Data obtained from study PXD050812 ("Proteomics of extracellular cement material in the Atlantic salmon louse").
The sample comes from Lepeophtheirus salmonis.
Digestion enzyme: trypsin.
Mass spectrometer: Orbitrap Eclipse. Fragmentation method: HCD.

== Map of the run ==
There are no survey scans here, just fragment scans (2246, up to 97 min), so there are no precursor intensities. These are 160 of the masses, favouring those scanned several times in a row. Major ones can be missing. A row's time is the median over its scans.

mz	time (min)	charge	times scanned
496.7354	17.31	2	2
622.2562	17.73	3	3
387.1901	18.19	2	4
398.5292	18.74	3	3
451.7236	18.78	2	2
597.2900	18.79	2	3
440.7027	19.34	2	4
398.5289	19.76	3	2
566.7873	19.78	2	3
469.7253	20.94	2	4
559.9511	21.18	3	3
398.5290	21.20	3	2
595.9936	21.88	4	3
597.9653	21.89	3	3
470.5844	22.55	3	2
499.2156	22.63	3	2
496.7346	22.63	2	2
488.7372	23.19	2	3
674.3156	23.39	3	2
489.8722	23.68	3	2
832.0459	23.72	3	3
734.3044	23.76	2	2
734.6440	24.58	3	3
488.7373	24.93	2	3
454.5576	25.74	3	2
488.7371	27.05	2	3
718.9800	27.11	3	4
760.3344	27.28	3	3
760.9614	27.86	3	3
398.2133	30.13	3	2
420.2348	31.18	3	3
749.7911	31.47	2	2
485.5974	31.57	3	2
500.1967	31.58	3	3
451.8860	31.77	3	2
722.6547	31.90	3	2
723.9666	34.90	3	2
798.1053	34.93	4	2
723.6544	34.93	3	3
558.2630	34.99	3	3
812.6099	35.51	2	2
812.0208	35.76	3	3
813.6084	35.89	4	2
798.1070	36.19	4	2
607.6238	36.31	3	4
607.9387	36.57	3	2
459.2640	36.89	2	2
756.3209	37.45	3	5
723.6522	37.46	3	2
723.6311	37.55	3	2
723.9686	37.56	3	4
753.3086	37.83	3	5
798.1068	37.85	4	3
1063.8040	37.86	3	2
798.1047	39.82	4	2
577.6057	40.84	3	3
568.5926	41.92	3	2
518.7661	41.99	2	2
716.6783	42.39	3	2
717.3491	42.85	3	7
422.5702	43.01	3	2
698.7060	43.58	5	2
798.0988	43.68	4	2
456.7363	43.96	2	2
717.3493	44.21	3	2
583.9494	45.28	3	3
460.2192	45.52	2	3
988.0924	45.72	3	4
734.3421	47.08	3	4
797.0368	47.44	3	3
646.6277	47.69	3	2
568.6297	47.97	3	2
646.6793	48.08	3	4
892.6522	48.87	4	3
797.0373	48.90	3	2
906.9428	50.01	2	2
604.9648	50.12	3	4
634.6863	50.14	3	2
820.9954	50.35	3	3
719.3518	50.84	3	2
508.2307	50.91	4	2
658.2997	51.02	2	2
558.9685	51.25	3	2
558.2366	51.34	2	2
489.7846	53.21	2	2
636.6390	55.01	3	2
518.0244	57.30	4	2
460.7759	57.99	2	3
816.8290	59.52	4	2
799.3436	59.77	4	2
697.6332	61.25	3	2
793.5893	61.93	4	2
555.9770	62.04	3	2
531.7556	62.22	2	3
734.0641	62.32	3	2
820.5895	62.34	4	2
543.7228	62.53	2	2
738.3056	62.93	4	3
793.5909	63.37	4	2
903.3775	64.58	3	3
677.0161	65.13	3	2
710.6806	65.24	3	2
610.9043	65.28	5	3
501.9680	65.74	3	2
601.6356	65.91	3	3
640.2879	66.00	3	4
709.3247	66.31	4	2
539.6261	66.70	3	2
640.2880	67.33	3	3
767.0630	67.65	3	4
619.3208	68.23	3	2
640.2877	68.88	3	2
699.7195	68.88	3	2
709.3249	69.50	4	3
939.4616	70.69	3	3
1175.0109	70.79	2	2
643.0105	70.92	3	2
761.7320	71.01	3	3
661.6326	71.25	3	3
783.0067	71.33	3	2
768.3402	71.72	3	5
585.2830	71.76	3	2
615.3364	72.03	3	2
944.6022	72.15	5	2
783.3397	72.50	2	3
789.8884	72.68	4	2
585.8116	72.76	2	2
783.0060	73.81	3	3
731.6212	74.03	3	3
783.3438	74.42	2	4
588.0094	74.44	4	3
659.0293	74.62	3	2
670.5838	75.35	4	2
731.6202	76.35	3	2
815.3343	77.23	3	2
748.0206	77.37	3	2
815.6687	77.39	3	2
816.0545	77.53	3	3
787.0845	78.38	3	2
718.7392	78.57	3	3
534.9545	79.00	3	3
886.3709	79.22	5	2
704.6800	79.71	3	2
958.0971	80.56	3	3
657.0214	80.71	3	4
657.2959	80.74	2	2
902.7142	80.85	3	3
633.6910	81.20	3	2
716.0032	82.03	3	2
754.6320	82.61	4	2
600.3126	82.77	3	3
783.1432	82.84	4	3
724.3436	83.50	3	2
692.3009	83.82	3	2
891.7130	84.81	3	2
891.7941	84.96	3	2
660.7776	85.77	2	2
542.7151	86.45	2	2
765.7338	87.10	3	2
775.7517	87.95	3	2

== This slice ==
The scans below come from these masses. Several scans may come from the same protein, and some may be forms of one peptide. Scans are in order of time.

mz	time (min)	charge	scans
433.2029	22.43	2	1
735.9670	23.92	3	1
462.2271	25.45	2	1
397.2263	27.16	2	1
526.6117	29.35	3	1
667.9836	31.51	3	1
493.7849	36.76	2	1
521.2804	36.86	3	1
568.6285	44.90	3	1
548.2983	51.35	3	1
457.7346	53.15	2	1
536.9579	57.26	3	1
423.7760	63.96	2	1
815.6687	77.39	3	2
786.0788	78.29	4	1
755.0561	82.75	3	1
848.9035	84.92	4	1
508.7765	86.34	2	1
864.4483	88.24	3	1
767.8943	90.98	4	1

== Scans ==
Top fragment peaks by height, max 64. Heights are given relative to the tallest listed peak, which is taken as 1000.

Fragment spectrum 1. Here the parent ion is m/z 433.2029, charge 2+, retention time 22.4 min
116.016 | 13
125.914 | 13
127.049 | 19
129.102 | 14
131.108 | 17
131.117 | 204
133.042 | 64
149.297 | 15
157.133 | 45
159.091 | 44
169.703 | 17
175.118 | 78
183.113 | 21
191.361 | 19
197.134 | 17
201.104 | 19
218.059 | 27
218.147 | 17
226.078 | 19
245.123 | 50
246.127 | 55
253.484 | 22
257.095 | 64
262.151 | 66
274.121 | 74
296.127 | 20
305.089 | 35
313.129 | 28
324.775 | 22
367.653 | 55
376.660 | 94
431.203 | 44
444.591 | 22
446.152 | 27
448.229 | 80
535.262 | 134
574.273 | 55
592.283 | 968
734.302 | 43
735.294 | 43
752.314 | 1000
Assignment: IC[+57.0215]GSWSR (99%)
From: CHRD (LSAA_3465, A0A7R8CJV5)
Fragment assignments: Imm-C(cam) = 133.042, Imm-W = 159.091, y1 = 175.118, int(C[+57.0215]G) = 218.059, y2-17 = 245.123, a2 = 246.127, y2 = 262.151, b2 = 274.121, int(C[+57.0215]GS) = 305.089, b3-18 = 313.129, y6-18^2 = 367.653, y6^2 = 376.660, y3-17 = 431.203, y3 = 448.229, y4 = 535.262, y5-18 = 574.273, y5 = 592.283, y6-18 = 734.302, y6-17 = 735.294, y6 = 752.314

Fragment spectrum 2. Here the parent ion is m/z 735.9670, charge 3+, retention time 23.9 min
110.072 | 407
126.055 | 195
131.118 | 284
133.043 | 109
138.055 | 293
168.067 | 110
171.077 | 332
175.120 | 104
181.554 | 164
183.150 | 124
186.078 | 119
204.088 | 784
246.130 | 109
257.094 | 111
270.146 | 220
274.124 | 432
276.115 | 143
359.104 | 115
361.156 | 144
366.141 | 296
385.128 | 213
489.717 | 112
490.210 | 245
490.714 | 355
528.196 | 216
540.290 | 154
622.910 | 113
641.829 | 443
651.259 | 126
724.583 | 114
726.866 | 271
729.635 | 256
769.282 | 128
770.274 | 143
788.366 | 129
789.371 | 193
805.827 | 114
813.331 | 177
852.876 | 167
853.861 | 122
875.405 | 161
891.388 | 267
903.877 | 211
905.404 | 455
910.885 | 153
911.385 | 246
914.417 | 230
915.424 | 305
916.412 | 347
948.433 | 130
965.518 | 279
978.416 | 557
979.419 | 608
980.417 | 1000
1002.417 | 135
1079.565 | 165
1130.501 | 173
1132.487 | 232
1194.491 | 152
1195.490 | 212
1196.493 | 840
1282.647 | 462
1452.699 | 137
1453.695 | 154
Assignment: none found

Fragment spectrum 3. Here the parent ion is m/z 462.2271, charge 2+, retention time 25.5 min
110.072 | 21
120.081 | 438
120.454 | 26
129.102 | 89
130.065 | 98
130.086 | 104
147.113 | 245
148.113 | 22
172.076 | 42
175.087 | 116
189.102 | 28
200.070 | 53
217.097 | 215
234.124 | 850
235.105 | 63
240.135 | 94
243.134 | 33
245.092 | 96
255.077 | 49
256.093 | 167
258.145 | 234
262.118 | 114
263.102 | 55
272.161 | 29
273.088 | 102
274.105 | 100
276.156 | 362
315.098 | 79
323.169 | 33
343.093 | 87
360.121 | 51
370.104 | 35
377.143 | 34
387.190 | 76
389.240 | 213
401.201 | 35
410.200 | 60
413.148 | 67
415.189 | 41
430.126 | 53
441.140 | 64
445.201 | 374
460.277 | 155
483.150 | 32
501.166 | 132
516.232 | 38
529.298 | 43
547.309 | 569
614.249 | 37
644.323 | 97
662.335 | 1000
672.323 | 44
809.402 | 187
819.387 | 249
Assignment: NFDSAIEK (99%)
From: Protein disulfide-isomerase (A0A0K2U0K5)
Fragment assignments: Imm-F = 120.081, y1-18 = 129.102, y1-17 = 130.086, y1 = 147.113, a2 = 234.124, int(IE) = 243.134, b2-17 = 245.092, int(DSA-18) = 256.093, y2-18 = 258.145, b2 = 262.118, int(FD) = 263.102, int(SAI) = 272.161, int(DSA) = 274.105, y2 = 276.156, b3-17 = 360.121, b3 = 377.143, int(DSAI) = 387.190, y3 = 389.240, int(SAIE) = 401.201, y4 = 460.277, y5-18 = 529.298, y5 = 547.309, y6-18 = 644.323, y6 = 662.335, y7 = 809.402

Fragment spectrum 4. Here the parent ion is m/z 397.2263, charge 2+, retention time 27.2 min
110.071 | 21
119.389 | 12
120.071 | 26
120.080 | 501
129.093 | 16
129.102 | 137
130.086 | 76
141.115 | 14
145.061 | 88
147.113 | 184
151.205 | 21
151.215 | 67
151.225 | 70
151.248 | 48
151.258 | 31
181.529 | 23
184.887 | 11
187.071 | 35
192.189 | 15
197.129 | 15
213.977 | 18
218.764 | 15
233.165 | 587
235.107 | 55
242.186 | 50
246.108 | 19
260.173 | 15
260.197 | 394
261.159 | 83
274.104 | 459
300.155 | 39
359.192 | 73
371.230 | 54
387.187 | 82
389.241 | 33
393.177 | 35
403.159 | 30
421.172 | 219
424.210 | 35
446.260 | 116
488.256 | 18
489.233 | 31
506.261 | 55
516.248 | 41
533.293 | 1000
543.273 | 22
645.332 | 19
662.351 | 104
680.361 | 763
Assignment: IFSGEIK (99%)
From: Protein disulfide-isomerase (A0A0K2U0K5)
Fragment assignments: Imm-F = 120.080, y1-18 = 129.102, y1-17 = 130.086, int(SG) = 145.061, y1 = 147.113, int(GE) = 187.071, a2 = 233.165, int(FS) = 235.107, y2-18 = 242.186, y2 = 260.197, b2 = 261.159, int(SGE) = 274.104, int(GEI) = 300.155, y3-18 = 371.230, int(SGEI) = 387.187, y3 = 389.241, int(FSGE) = 421.172, y4 = 446.260, b5-18 = 516.248, y5 = 533.293, y6-18 = 662.351, y6 = 680.361

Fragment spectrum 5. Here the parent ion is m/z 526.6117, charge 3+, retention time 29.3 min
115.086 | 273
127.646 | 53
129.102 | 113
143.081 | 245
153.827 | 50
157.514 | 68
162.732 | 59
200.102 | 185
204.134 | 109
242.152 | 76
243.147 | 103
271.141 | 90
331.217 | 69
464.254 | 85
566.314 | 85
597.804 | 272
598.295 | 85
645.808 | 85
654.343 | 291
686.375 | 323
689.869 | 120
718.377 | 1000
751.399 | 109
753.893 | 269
Assignment: AAGALADKESSIM[+15.9949]LGK (99%)
From: Protein disulfide-isomerase (A0A0K2U0K5)
Fragment assignments: a2 = 115.086, y1-18 = 129.102, b2 = 143.081, b3 = 200.102, y2 = 204.134, int(GAL) = 242.152, a4 = 243.147, b4 = 271.141, y4 = 464.254, y11^2 = 597.804, y12^2 = 654.343, y14-64^2 = 686.375, y13^2 = 689.869, y14^2 = 718.377, y7 = 751.399, y15^2 = 753.893

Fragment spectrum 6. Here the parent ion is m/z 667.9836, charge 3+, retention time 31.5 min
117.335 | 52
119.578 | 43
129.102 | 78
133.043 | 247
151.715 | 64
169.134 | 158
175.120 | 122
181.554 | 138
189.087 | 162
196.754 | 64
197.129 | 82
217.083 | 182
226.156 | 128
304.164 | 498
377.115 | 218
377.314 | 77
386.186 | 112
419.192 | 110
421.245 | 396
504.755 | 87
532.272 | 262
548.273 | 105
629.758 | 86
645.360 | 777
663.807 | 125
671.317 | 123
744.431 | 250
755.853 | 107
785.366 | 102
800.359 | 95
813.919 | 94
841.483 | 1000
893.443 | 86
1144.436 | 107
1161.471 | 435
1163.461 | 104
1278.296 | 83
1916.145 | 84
Assignment: SEC[+57.0215]PKPTC[+57.0215]SNPVLLDER (99%)
From: CHRD (LSAA_3465, A0A7R8CJV5)
Fragment assignments: Imm-C(cam) = 133.043, int(PV-28) = 169.134, y1 = 175.120, a2 = 189.087, int(PV) = 197.129, b2 = 217.083, int(PK) = 226.156, y2 = 304.164, b3 = 377.115, int(C[+57.0215]PK) = 386.186, y3 = 419.192, y7^2 = 421.245, y4 = 532.272, y5 = 645.360, y6 = 744.431, b7 = 800.359, y7 = 841.483, y15^2 = 893.443, b10-17 = 1144.436, b10 = 1161.471

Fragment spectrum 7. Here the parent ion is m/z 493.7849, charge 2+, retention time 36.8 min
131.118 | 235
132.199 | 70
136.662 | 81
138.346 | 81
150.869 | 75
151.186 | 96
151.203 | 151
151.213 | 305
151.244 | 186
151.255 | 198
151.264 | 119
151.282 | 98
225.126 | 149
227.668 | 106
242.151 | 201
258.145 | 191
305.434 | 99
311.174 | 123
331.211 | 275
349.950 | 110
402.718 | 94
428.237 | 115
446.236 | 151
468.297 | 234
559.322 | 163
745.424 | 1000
Assignment: LQSVIDVGR (99%)
From: Isoleucine--tRNA ligase, cytoplasmic (IARS, A0A0K2TFA5)
Fragment assignments: b2-17 = 225.126, b2 = 242.151, b3-18 = 311.174, y3 = 331.211, y8-18^2 = 428.237, y4 = 446.236, y5 = 559.322, y7 = 745.424

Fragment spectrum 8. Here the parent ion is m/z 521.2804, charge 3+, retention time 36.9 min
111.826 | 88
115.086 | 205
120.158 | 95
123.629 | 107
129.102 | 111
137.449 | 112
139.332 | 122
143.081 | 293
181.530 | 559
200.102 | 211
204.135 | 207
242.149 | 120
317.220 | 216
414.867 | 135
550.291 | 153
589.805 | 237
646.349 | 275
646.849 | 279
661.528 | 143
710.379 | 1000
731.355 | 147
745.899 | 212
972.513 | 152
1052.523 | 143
Against scan 5, the neutral mass is about 15.99 Da lighter. The peaks in common include that scan's b2, b3 and y2. Moved by the same mass, divided by the ion's charge: scan 5's y11^2 to 589.805, y12^2 to 646.349, y14^2 to 710.379, y15^2 to 745.899.
Assignment: AAGALADKESSIMLGK (90%)
From: Protein disulfide-isomerase (A0A0K2U0K5)
Fragment assignments: a2 = 115.086, y1-18 = 129.102, b2 = 143.081, b3 = 200.102, y2 = 204.135, int(GAL) = 242.149, y3 = 317.220, y11^2 = 589.805, y12^2 = 646.349, y12^2 iso1 = 646.849, y14^2 = 710.379, y15^2 = 745.899

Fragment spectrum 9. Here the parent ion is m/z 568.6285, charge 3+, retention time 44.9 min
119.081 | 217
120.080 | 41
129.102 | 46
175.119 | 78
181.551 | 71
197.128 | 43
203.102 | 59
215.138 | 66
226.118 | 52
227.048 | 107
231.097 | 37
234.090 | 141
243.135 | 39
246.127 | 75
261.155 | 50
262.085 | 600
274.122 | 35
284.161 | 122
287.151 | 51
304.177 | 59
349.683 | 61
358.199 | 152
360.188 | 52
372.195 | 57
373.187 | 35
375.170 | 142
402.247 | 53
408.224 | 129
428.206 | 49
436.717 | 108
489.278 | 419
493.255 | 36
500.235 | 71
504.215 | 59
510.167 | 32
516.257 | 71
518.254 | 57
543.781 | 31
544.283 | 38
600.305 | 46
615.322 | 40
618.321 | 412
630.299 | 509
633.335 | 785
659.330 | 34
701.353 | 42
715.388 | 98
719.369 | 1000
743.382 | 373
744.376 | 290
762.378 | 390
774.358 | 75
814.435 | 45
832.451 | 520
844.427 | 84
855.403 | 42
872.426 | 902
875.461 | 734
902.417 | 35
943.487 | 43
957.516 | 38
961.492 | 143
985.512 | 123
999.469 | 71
Assignment: FRPDNLEITESNIR (99%)
From: Protein disulfide-isomerase (A0A0K2U0K5)
Fragment assignments: Imm-F = 120.080, y1 = 175.119, int(IT-18) = 197.128, int(TE-28) = 203.102, int(IT) = 215.138, int(TE) = 231.097, int(LE) = 243.135, b2-17 = 287.151, b2 = 304.177, y6^2 = 360.188, b6^2 = 372.195, y3 = 402.247, b7-17^2 = 428.206, b7^2 = 436.717, y4 = 489.278, b8^2 = 493.255, b4 = 516.257, b9^2 = 543.781, b9^2 iso1 = 544.283, y5-18 = 600.305, y5 = 618.321, b5 = 630.299, y6-18 = 701.353, a6 = 715.388, y6 = 719.369, b6 = 743.382, y7-18 = 814.435, y7 = 832.451, a7 = 844.427, b7-17 = 855.403, b7 = 872.426, y8-18 = 943.487, a8 = 957.516, y8 = 961.492, b8 = 985.512

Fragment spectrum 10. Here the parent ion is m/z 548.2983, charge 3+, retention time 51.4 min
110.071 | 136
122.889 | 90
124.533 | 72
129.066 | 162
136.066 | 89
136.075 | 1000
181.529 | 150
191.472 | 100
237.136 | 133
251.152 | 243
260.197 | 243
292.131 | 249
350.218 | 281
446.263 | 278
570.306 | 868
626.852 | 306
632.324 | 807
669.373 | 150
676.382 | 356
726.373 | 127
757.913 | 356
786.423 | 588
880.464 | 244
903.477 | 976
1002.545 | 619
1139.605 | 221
Assignment: AGYVLHVGTLGEGELK (99%)
From: Alanine--tRNA ligase (A0A0K2U7K5)
Fragment assignments: Imm-H = 110.071, b2 = 129.066, Imm-Y = 136.075, int(HV) = 237.136, int(LH) = 251.152, y2 = 260.197, b3 = 292.131, int(VLH) = 350.218, y4 = 446.263, y11^2 = 570.306, y12^2 = 626.852, y6 = 632.324, y13^2 = 676.382, y14^2 = 757.913, y15^2 = 786.423, b9-18 = 880.464, y9 = 903.477, y10 = 1002.545, y11 = 1139.605

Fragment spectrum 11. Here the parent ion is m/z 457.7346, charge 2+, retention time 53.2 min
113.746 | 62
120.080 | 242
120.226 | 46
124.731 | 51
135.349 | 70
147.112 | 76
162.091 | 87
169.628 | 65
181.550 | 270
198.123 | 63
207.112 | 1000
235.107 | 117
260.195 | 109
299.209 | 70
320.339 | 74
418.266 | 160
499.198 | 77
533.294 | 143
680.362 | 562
Assignment: SFFDGTLK (99%)
From: Protein disulfide-isomerase (A0A0K2U0K5)
Fragment assignments: Imm-F = 120.080, y1 = 147.112, a2 = 207.112, b2 = 235.107, y2 = 260.195, y4 = 418.266, y5 = 533.294, y6 = 680.362

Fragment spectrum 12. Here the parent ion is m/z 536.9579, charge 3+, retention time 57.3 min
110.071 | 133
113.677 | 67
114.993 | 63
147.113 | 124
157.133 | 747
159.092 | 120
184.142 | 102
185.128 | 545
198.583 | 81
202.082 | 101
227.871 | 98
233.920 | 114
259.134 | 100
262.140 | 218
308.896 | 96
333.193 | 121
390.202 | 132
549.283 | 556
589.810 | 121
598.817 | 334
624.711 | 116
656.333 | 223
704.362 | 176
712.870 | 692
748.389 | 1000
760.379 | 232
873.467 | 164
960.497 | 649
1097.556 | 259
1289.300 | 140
Assignment: LALDVHSIQELQDK (99%)
From: Alanine--tRNA ligase (A0A0K2U7K5)
Fragment assignments: Imm-H = 110.071, y1 = 147.113, a2 = 157.133, b2 = 185.128, y2 = 262.140, y9^2 = 549.283, y10-18^2 = 589.810, y10^2 = 598.817, y11^2 = 656.333, y12-17^2 = 704.362, y12^2 = 712.870, y13^2 = 748.389, y6 = 760.379, y7 = 873.467, y8 = 960.497, y9 = 1097.556

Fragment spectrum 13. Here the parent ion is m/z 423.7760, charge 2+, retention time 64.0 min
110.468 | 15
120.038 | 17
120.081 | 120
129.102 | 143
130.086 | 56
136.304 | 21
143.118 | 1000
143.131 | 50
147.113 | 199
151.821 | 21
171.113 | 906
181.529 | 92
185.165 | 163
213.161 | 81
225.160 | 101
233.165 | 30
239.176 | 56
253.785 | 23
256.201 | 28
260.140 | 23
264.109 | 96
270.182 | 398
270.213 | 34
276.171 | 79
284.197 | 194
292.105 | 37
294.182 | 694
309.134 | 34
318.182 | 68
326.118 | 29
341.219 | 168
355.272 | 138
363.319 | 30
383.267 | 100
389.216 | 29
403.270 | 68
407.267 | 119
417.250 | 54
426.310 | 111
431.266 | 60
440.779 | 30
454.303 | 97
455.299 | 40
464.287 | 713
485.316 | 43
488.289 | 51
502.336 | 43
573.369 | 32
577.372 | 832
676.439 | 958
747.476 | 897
Assignment: VAVLGLFK (99%)
From: Protein disulfide-isomerase (A0A0K2U0K5)
Fragment assignments: Imm-F = 120.081, y1-18 = 129.102, y1-17 = 130.086, a2 = 143.118, y1 = 147.113, b2 = 171.113, int(VL-28) = 185.165, int(VL) = 213.161, b3 = 270.182, y2-18 = 276.171, int(AVL) = 284.197, y2 = 294.182, int(GLF) = 318.182, int(AVLG) = 341.219, a4 = 355.272, b4 = 383.267, y3 = 407.267, int(LGLF) = 431.266, y4 = 464.287, y5 = 577.372, y6 = 676.439, y7 = 747.476

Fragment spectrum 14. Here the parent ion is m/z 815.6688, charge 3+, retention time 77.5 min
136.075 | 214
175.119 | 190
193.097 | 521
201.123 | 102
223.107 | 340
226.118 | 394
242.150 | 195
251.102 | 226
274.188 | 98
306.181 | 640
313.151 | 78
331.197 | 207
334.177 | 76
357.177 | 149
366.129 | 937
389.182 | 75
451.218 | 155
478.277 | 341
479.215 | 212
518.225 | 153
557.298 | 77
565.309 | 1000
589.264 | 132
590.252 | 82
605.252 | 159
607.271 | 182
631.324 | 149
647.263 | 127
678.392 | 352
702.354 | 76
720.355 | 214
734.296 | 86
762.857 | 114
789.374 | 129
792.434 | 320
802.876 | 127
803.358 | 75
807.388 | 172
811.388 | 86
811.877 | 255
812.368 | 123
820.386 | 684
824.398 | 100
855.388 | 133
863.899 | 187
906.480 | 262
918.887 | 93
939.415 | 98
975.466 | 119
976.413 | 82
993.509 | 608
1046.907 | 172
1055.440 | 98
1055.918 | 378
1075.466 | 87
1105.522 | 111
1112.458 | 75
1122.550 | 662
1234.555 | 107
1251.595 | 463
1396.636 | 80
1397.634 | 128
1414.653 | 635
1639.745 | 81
Assignment: no reliable match
Part of the spectrum fits: SYDIQLSPQYEESNNLSGFVR/3 at m/z 816.05, with y1 = 175.119, b2 = 251.102, y2 = 274.188, b3 = 366.129, y4 = 478.277, b4 = 479.215, y5 = 565.309, b5 = 607.271, y6 = 678.392, b6 = 720.355, y7 = 792.434, b7 = 807.388, y8 = 906.480, y9 = 993.509, y10 = 1122.550, y11 = 1251.595, y12 = 1414.653

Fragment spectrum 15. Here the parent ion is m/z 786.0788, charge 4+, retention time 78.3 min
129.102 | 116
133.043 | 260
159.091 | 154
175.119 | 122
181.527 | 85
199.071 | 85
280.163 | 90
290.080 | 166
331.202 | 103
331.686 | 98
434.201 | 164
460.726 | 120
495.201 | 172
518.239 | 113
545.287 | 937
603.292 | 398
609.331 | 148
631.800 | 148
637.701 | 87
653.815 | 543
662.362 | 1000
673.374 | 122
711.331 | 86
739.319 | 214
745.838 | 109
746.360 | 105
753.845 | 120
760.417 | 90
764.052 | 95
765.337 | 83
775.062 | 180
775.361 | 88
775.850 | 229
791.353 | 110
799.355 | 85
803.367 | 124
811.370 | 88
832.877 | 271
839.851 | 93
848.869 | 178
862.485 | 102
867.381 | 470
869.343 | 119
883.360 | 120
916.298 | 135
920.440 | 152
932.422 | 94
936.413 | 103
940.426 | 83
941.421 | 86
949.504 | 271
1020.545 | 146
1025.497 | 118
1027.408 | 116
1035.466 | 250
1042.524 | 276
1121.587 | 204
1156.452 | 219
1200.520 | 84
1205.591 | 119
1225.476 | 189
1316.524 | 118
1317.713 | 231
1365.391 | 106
Assignment: no confident match

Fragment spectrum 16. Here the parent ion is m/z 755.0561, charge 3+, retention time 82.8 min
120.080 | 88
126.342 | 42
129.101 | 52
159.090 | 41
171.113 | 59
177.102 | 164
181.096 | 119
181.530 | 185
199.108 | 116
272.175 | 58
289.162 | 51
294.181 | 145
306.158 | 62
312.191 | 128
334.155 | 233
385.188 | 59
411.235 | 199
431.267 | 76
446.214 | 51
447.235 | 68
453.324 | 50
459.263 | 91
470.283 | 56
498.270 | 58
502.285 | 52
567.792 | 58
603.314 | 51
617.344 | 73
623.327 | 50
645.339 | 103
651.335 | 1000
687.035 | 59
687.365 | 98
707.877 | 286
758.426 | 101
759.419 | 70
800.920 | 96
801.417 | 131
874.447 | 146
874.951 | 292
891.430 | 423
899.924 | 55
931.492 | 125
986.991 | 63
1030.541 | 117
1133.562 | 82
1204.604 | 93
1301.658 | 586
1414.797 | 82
Assignment: GFPTLFWIPAGGKPVNYEGGR (90%)
From: Protein disulfide-isomerase (A0A0K2T8W6)
Fragment assignments: Imm-F = 120.080, Imm-W = 159.090, int(PT-28) = 171.113, a2 = 177.102, int(PT-18) = 181.096, int(PT) = 199.108, y3 = 289.162, int(PTL-18) = 294.181, int(FW-28) = 306.158, int(PTL) = 312.191, int(FW) = 334.155, b4-18 = 385.188, int(PAGGK) = 411.235, y8^2 = 446.214, int(LFW) = 447.235, int(FPTL) = 459.263, b5-18 = 498.270, b6-18 = 645.339, y13^2 = 651.335, y14^2 = 707.877, int(PTLFWI) = 758.426, y15^2 = 800.920, y15^2 iso1 = 801.417, y16^2 = 874.447, y16^2 iso1 = 874.951, y8 = 891.430, y11 = 1133.562, y12 = 1204.604, y13 = 1301.658

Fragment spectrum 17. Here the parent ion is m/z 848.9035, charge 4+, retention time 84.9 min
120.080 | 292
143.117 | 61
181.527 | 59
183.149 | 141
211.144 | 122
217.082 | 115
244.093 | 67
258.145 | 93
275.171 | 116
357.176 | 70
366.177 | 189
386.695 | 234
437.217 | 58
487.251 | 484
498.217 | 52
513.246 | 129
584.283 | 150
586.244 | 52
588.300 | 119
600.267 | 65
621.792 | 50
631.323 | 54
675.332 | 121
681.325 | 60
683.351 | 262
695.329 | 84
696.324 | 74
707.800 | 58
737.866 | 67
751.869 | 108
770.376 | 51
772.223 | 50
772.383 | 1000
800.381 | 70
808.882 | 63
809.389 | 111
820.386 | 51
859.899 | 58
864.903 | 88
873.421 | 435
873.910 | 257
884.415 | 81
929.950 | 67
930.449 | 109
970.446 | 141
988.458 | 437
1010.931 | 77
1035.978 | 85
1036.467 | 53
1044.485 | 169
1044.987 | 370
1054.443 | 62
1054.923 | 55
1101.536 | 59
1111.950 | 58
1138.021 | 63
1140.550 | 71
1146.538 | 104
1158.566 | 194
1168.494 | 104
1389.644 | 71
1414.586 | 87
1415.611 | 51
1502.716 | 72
Assignment: DLHFAVSNKDDFINELNDFGLDTPSTPDQK (99%)
From: Protein disulfide-isomerase (A0A0K2T8W6)
Fragment assignments: Imm-F = 120.080, int(DT) = 217.082, int(NE) = 244.093, y2-17 = 258.145, y2 = 275.171, int(INE) = 357.176, b3 = 366.177, y7^2 = 386.695, y8^2 = 437.217, y4 = 487.251, int(PSTPD) = 498.217, b4 = 513.246, b5 = 584.283, y5 = 588.300, b11^2 = 621.792, y6 = 675.332, b6 = 683.351, b12^2 = 695.329, b13^2 = 751.869, b7 = 770.376, y7 = 772.383, b14-17^2 = 800.381, b14^2 = 808.882, b14^2 iso1 = 809.389, b15-17^2 = 864.903, y8 = 873.421, b8 = 884.415, b16^2 = 929.950, b16^2 iso1 = 930.449, y9-18 = 970.446, y9 = 988.458, b18-17^2 = 1035.978, b18^2 = 1044.485, b18^2 iso1 = 1044.987, y10 = 1101.536, b20-17^2 = 1138.021, y11-18 = 1140.550, b20^2 = 1146.538, y11 = 1158.566, b12 = 1389.644, b13 = 1502.716

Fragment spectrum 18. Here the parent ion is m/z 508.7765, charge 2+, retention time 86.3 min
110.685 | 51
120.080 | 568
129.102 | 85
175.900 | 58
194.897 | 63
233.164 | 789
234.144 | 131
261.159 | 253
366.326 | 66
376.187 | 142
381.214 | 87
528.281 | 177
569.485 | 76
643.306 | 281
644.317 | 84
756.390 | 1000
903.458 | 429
Assignment: LFLDFFSK (99%)
From: Alanine--tRNA ligase (A0A0K2U7K5)
Fragment assignments: Imm-F = 120.080, y1-18 = 129.102, a2 = 233.164, y2 = 234.144, b2 = 261.159, int(FLD) = 376.187, y3 = 381.214, y4 = 528.281, y5 = 643.306, y6 = 756.390, y7 = 903.458

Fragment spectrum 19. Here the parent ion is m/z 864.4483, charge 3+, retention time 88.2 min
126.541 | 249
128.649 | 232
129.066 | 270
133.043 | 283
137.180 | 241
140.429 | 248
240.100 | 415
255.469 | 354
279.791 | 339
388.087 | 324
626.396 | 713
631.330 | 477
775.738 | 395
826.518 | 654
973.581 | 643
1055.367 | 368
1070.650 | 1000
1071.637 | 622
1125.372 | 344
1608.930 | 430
Assignment: EQDYFYHPLINTPFSLGIALPR (60%) / something else (40%)
From: CACNA2D3 (LSAA_11445, A0A7R8CYM9), if the peptide is right
Fragment assignments: b2-18 = 240.100, y6 = 626.396, y8 = 826.518, y9 = 973.581, y10 = 1070.650, y15 = 1608.930

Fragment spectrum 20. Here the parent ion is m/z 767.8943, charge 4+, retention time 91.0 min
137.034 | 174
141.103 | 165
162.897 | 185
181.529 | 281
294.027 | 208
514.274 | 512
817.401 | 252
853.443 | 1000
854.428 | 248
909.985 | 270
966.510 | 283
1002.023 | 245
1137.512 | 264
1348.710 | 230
Assignment: FC[+57.0215]SLSPSSTVALIFEVVNQHGAPIPQGGR (60%) / something else (40%)
From: Protein transport protein SEC23 (LSAA_12826, A0A7R8D763), if the peptide is right
Fragment assignments: y5 = 514.274, y16^2 = 853.443, y17^2 = 909.985

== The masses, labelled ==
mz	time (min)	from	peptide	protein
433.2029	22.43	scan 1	IC[+57.0215]GSWSR	CHRD (A0A7R8CJV5)
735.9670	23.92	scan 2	unlabelled	-
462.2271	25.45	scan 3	NFDSAIEK	Protein disulfide-isomerase (A0A0K2U0K5)
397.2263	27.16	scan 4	IFSGEIK	Protein disulfide-isomerase (A0A0K2U0K5)
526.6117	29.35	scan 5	AAGALADKESSIM[+15.9949]LGK	Protein disulfide-isomerase (A0A0K2U0K5)
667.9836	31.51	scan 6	SEC[+57.0215]PKPTC[+57.0215]SNPVLLDER	CHRD (A0A7R8CJV5)
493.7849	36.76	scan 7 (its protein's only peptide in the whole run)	LQSVIDVGR	IARS (rests on one peptide)
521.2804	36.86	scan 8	AAGALADKESSIMLGK	Protein disulfide-isomerase (A0A0K2U0K5)
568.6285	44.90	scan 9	FRPDNLEITESNIR	Protein disulfide-isomerase (A0A0K2U0K5)
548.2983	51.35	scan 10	AGYVLHVGTLGEGELK	Alanine--tRNA ligase (A0A0K2U7K5)
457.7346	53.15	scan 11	SFFDGTLK	Protein disulfide-isomerase (A0A0K2U0K5)
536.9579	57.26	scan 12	LALDVHSIQELQDK	Alanine--tRNA ligase (A0A0K2U7K5)
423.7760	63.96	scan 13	VAVLGLFK	Protein disulfide-isomerase (A0A0K2U0K5)
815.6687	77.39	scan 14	unlabelled	-
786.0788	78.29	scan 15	unlabelled	-
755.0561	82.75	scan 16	GFPTLFWIPAGGKPVNYEGGR	Protein disulfide-isomerase (A0A0K2T8W6)
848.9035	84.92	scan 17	DLHFAVSNKDDFINELNDFGLDTPSTPDQK	Protein disulfide-isomerase (A0A0K2T8W6)
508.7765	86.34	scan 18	LFLDFFSK	Alanine--tRNA ligase (A0A0K2U7K5)
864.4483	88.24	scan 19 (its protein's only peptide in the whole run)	EQDYFYHPLINTPFSLGIALPR (uncertain)	CACNA2D3 (A0A7R8CYM9), if the peptide is right (rests on one peptide)
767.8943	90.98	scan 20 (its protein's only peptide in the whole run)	FC[+57.0215]SLSPSSTVALIFEVVNQHGAPIPQGGR (uncertain)	Protein transport protein SEC23 (A0A7R8D763), if the peptide is right (rests on one peptide)

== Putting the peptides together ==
- Scans 1 and 6: 2 peptides of CHRD (LSAA_3465, A0A7R8CJV5). These scans cover residues 65-81 and 162-168 of its 502 residues.
- Scans 3, 4, 5, 8, 9, 11 and 13: 6 peptides of Protein disulfide-isomerase (A0A0K2U0K5). These scans cover residues 35-42, 68-83, 154-161, 248-254, 327-340 and 345-352 of its 488 residues.
- Scans 10, 12 and 18: 3 peptides of Alanine--tRNA ligase (A0A0K2U7K5). These scans cover residues 13-20, 464-477 and 571-586 of its 965 residues.
- Scans 16 and 17: 2 peptides of Protein disulfide-isomerase (A0A0K2T8W6). These scans cover residues 277-306 and 431-451 of its 482 residues.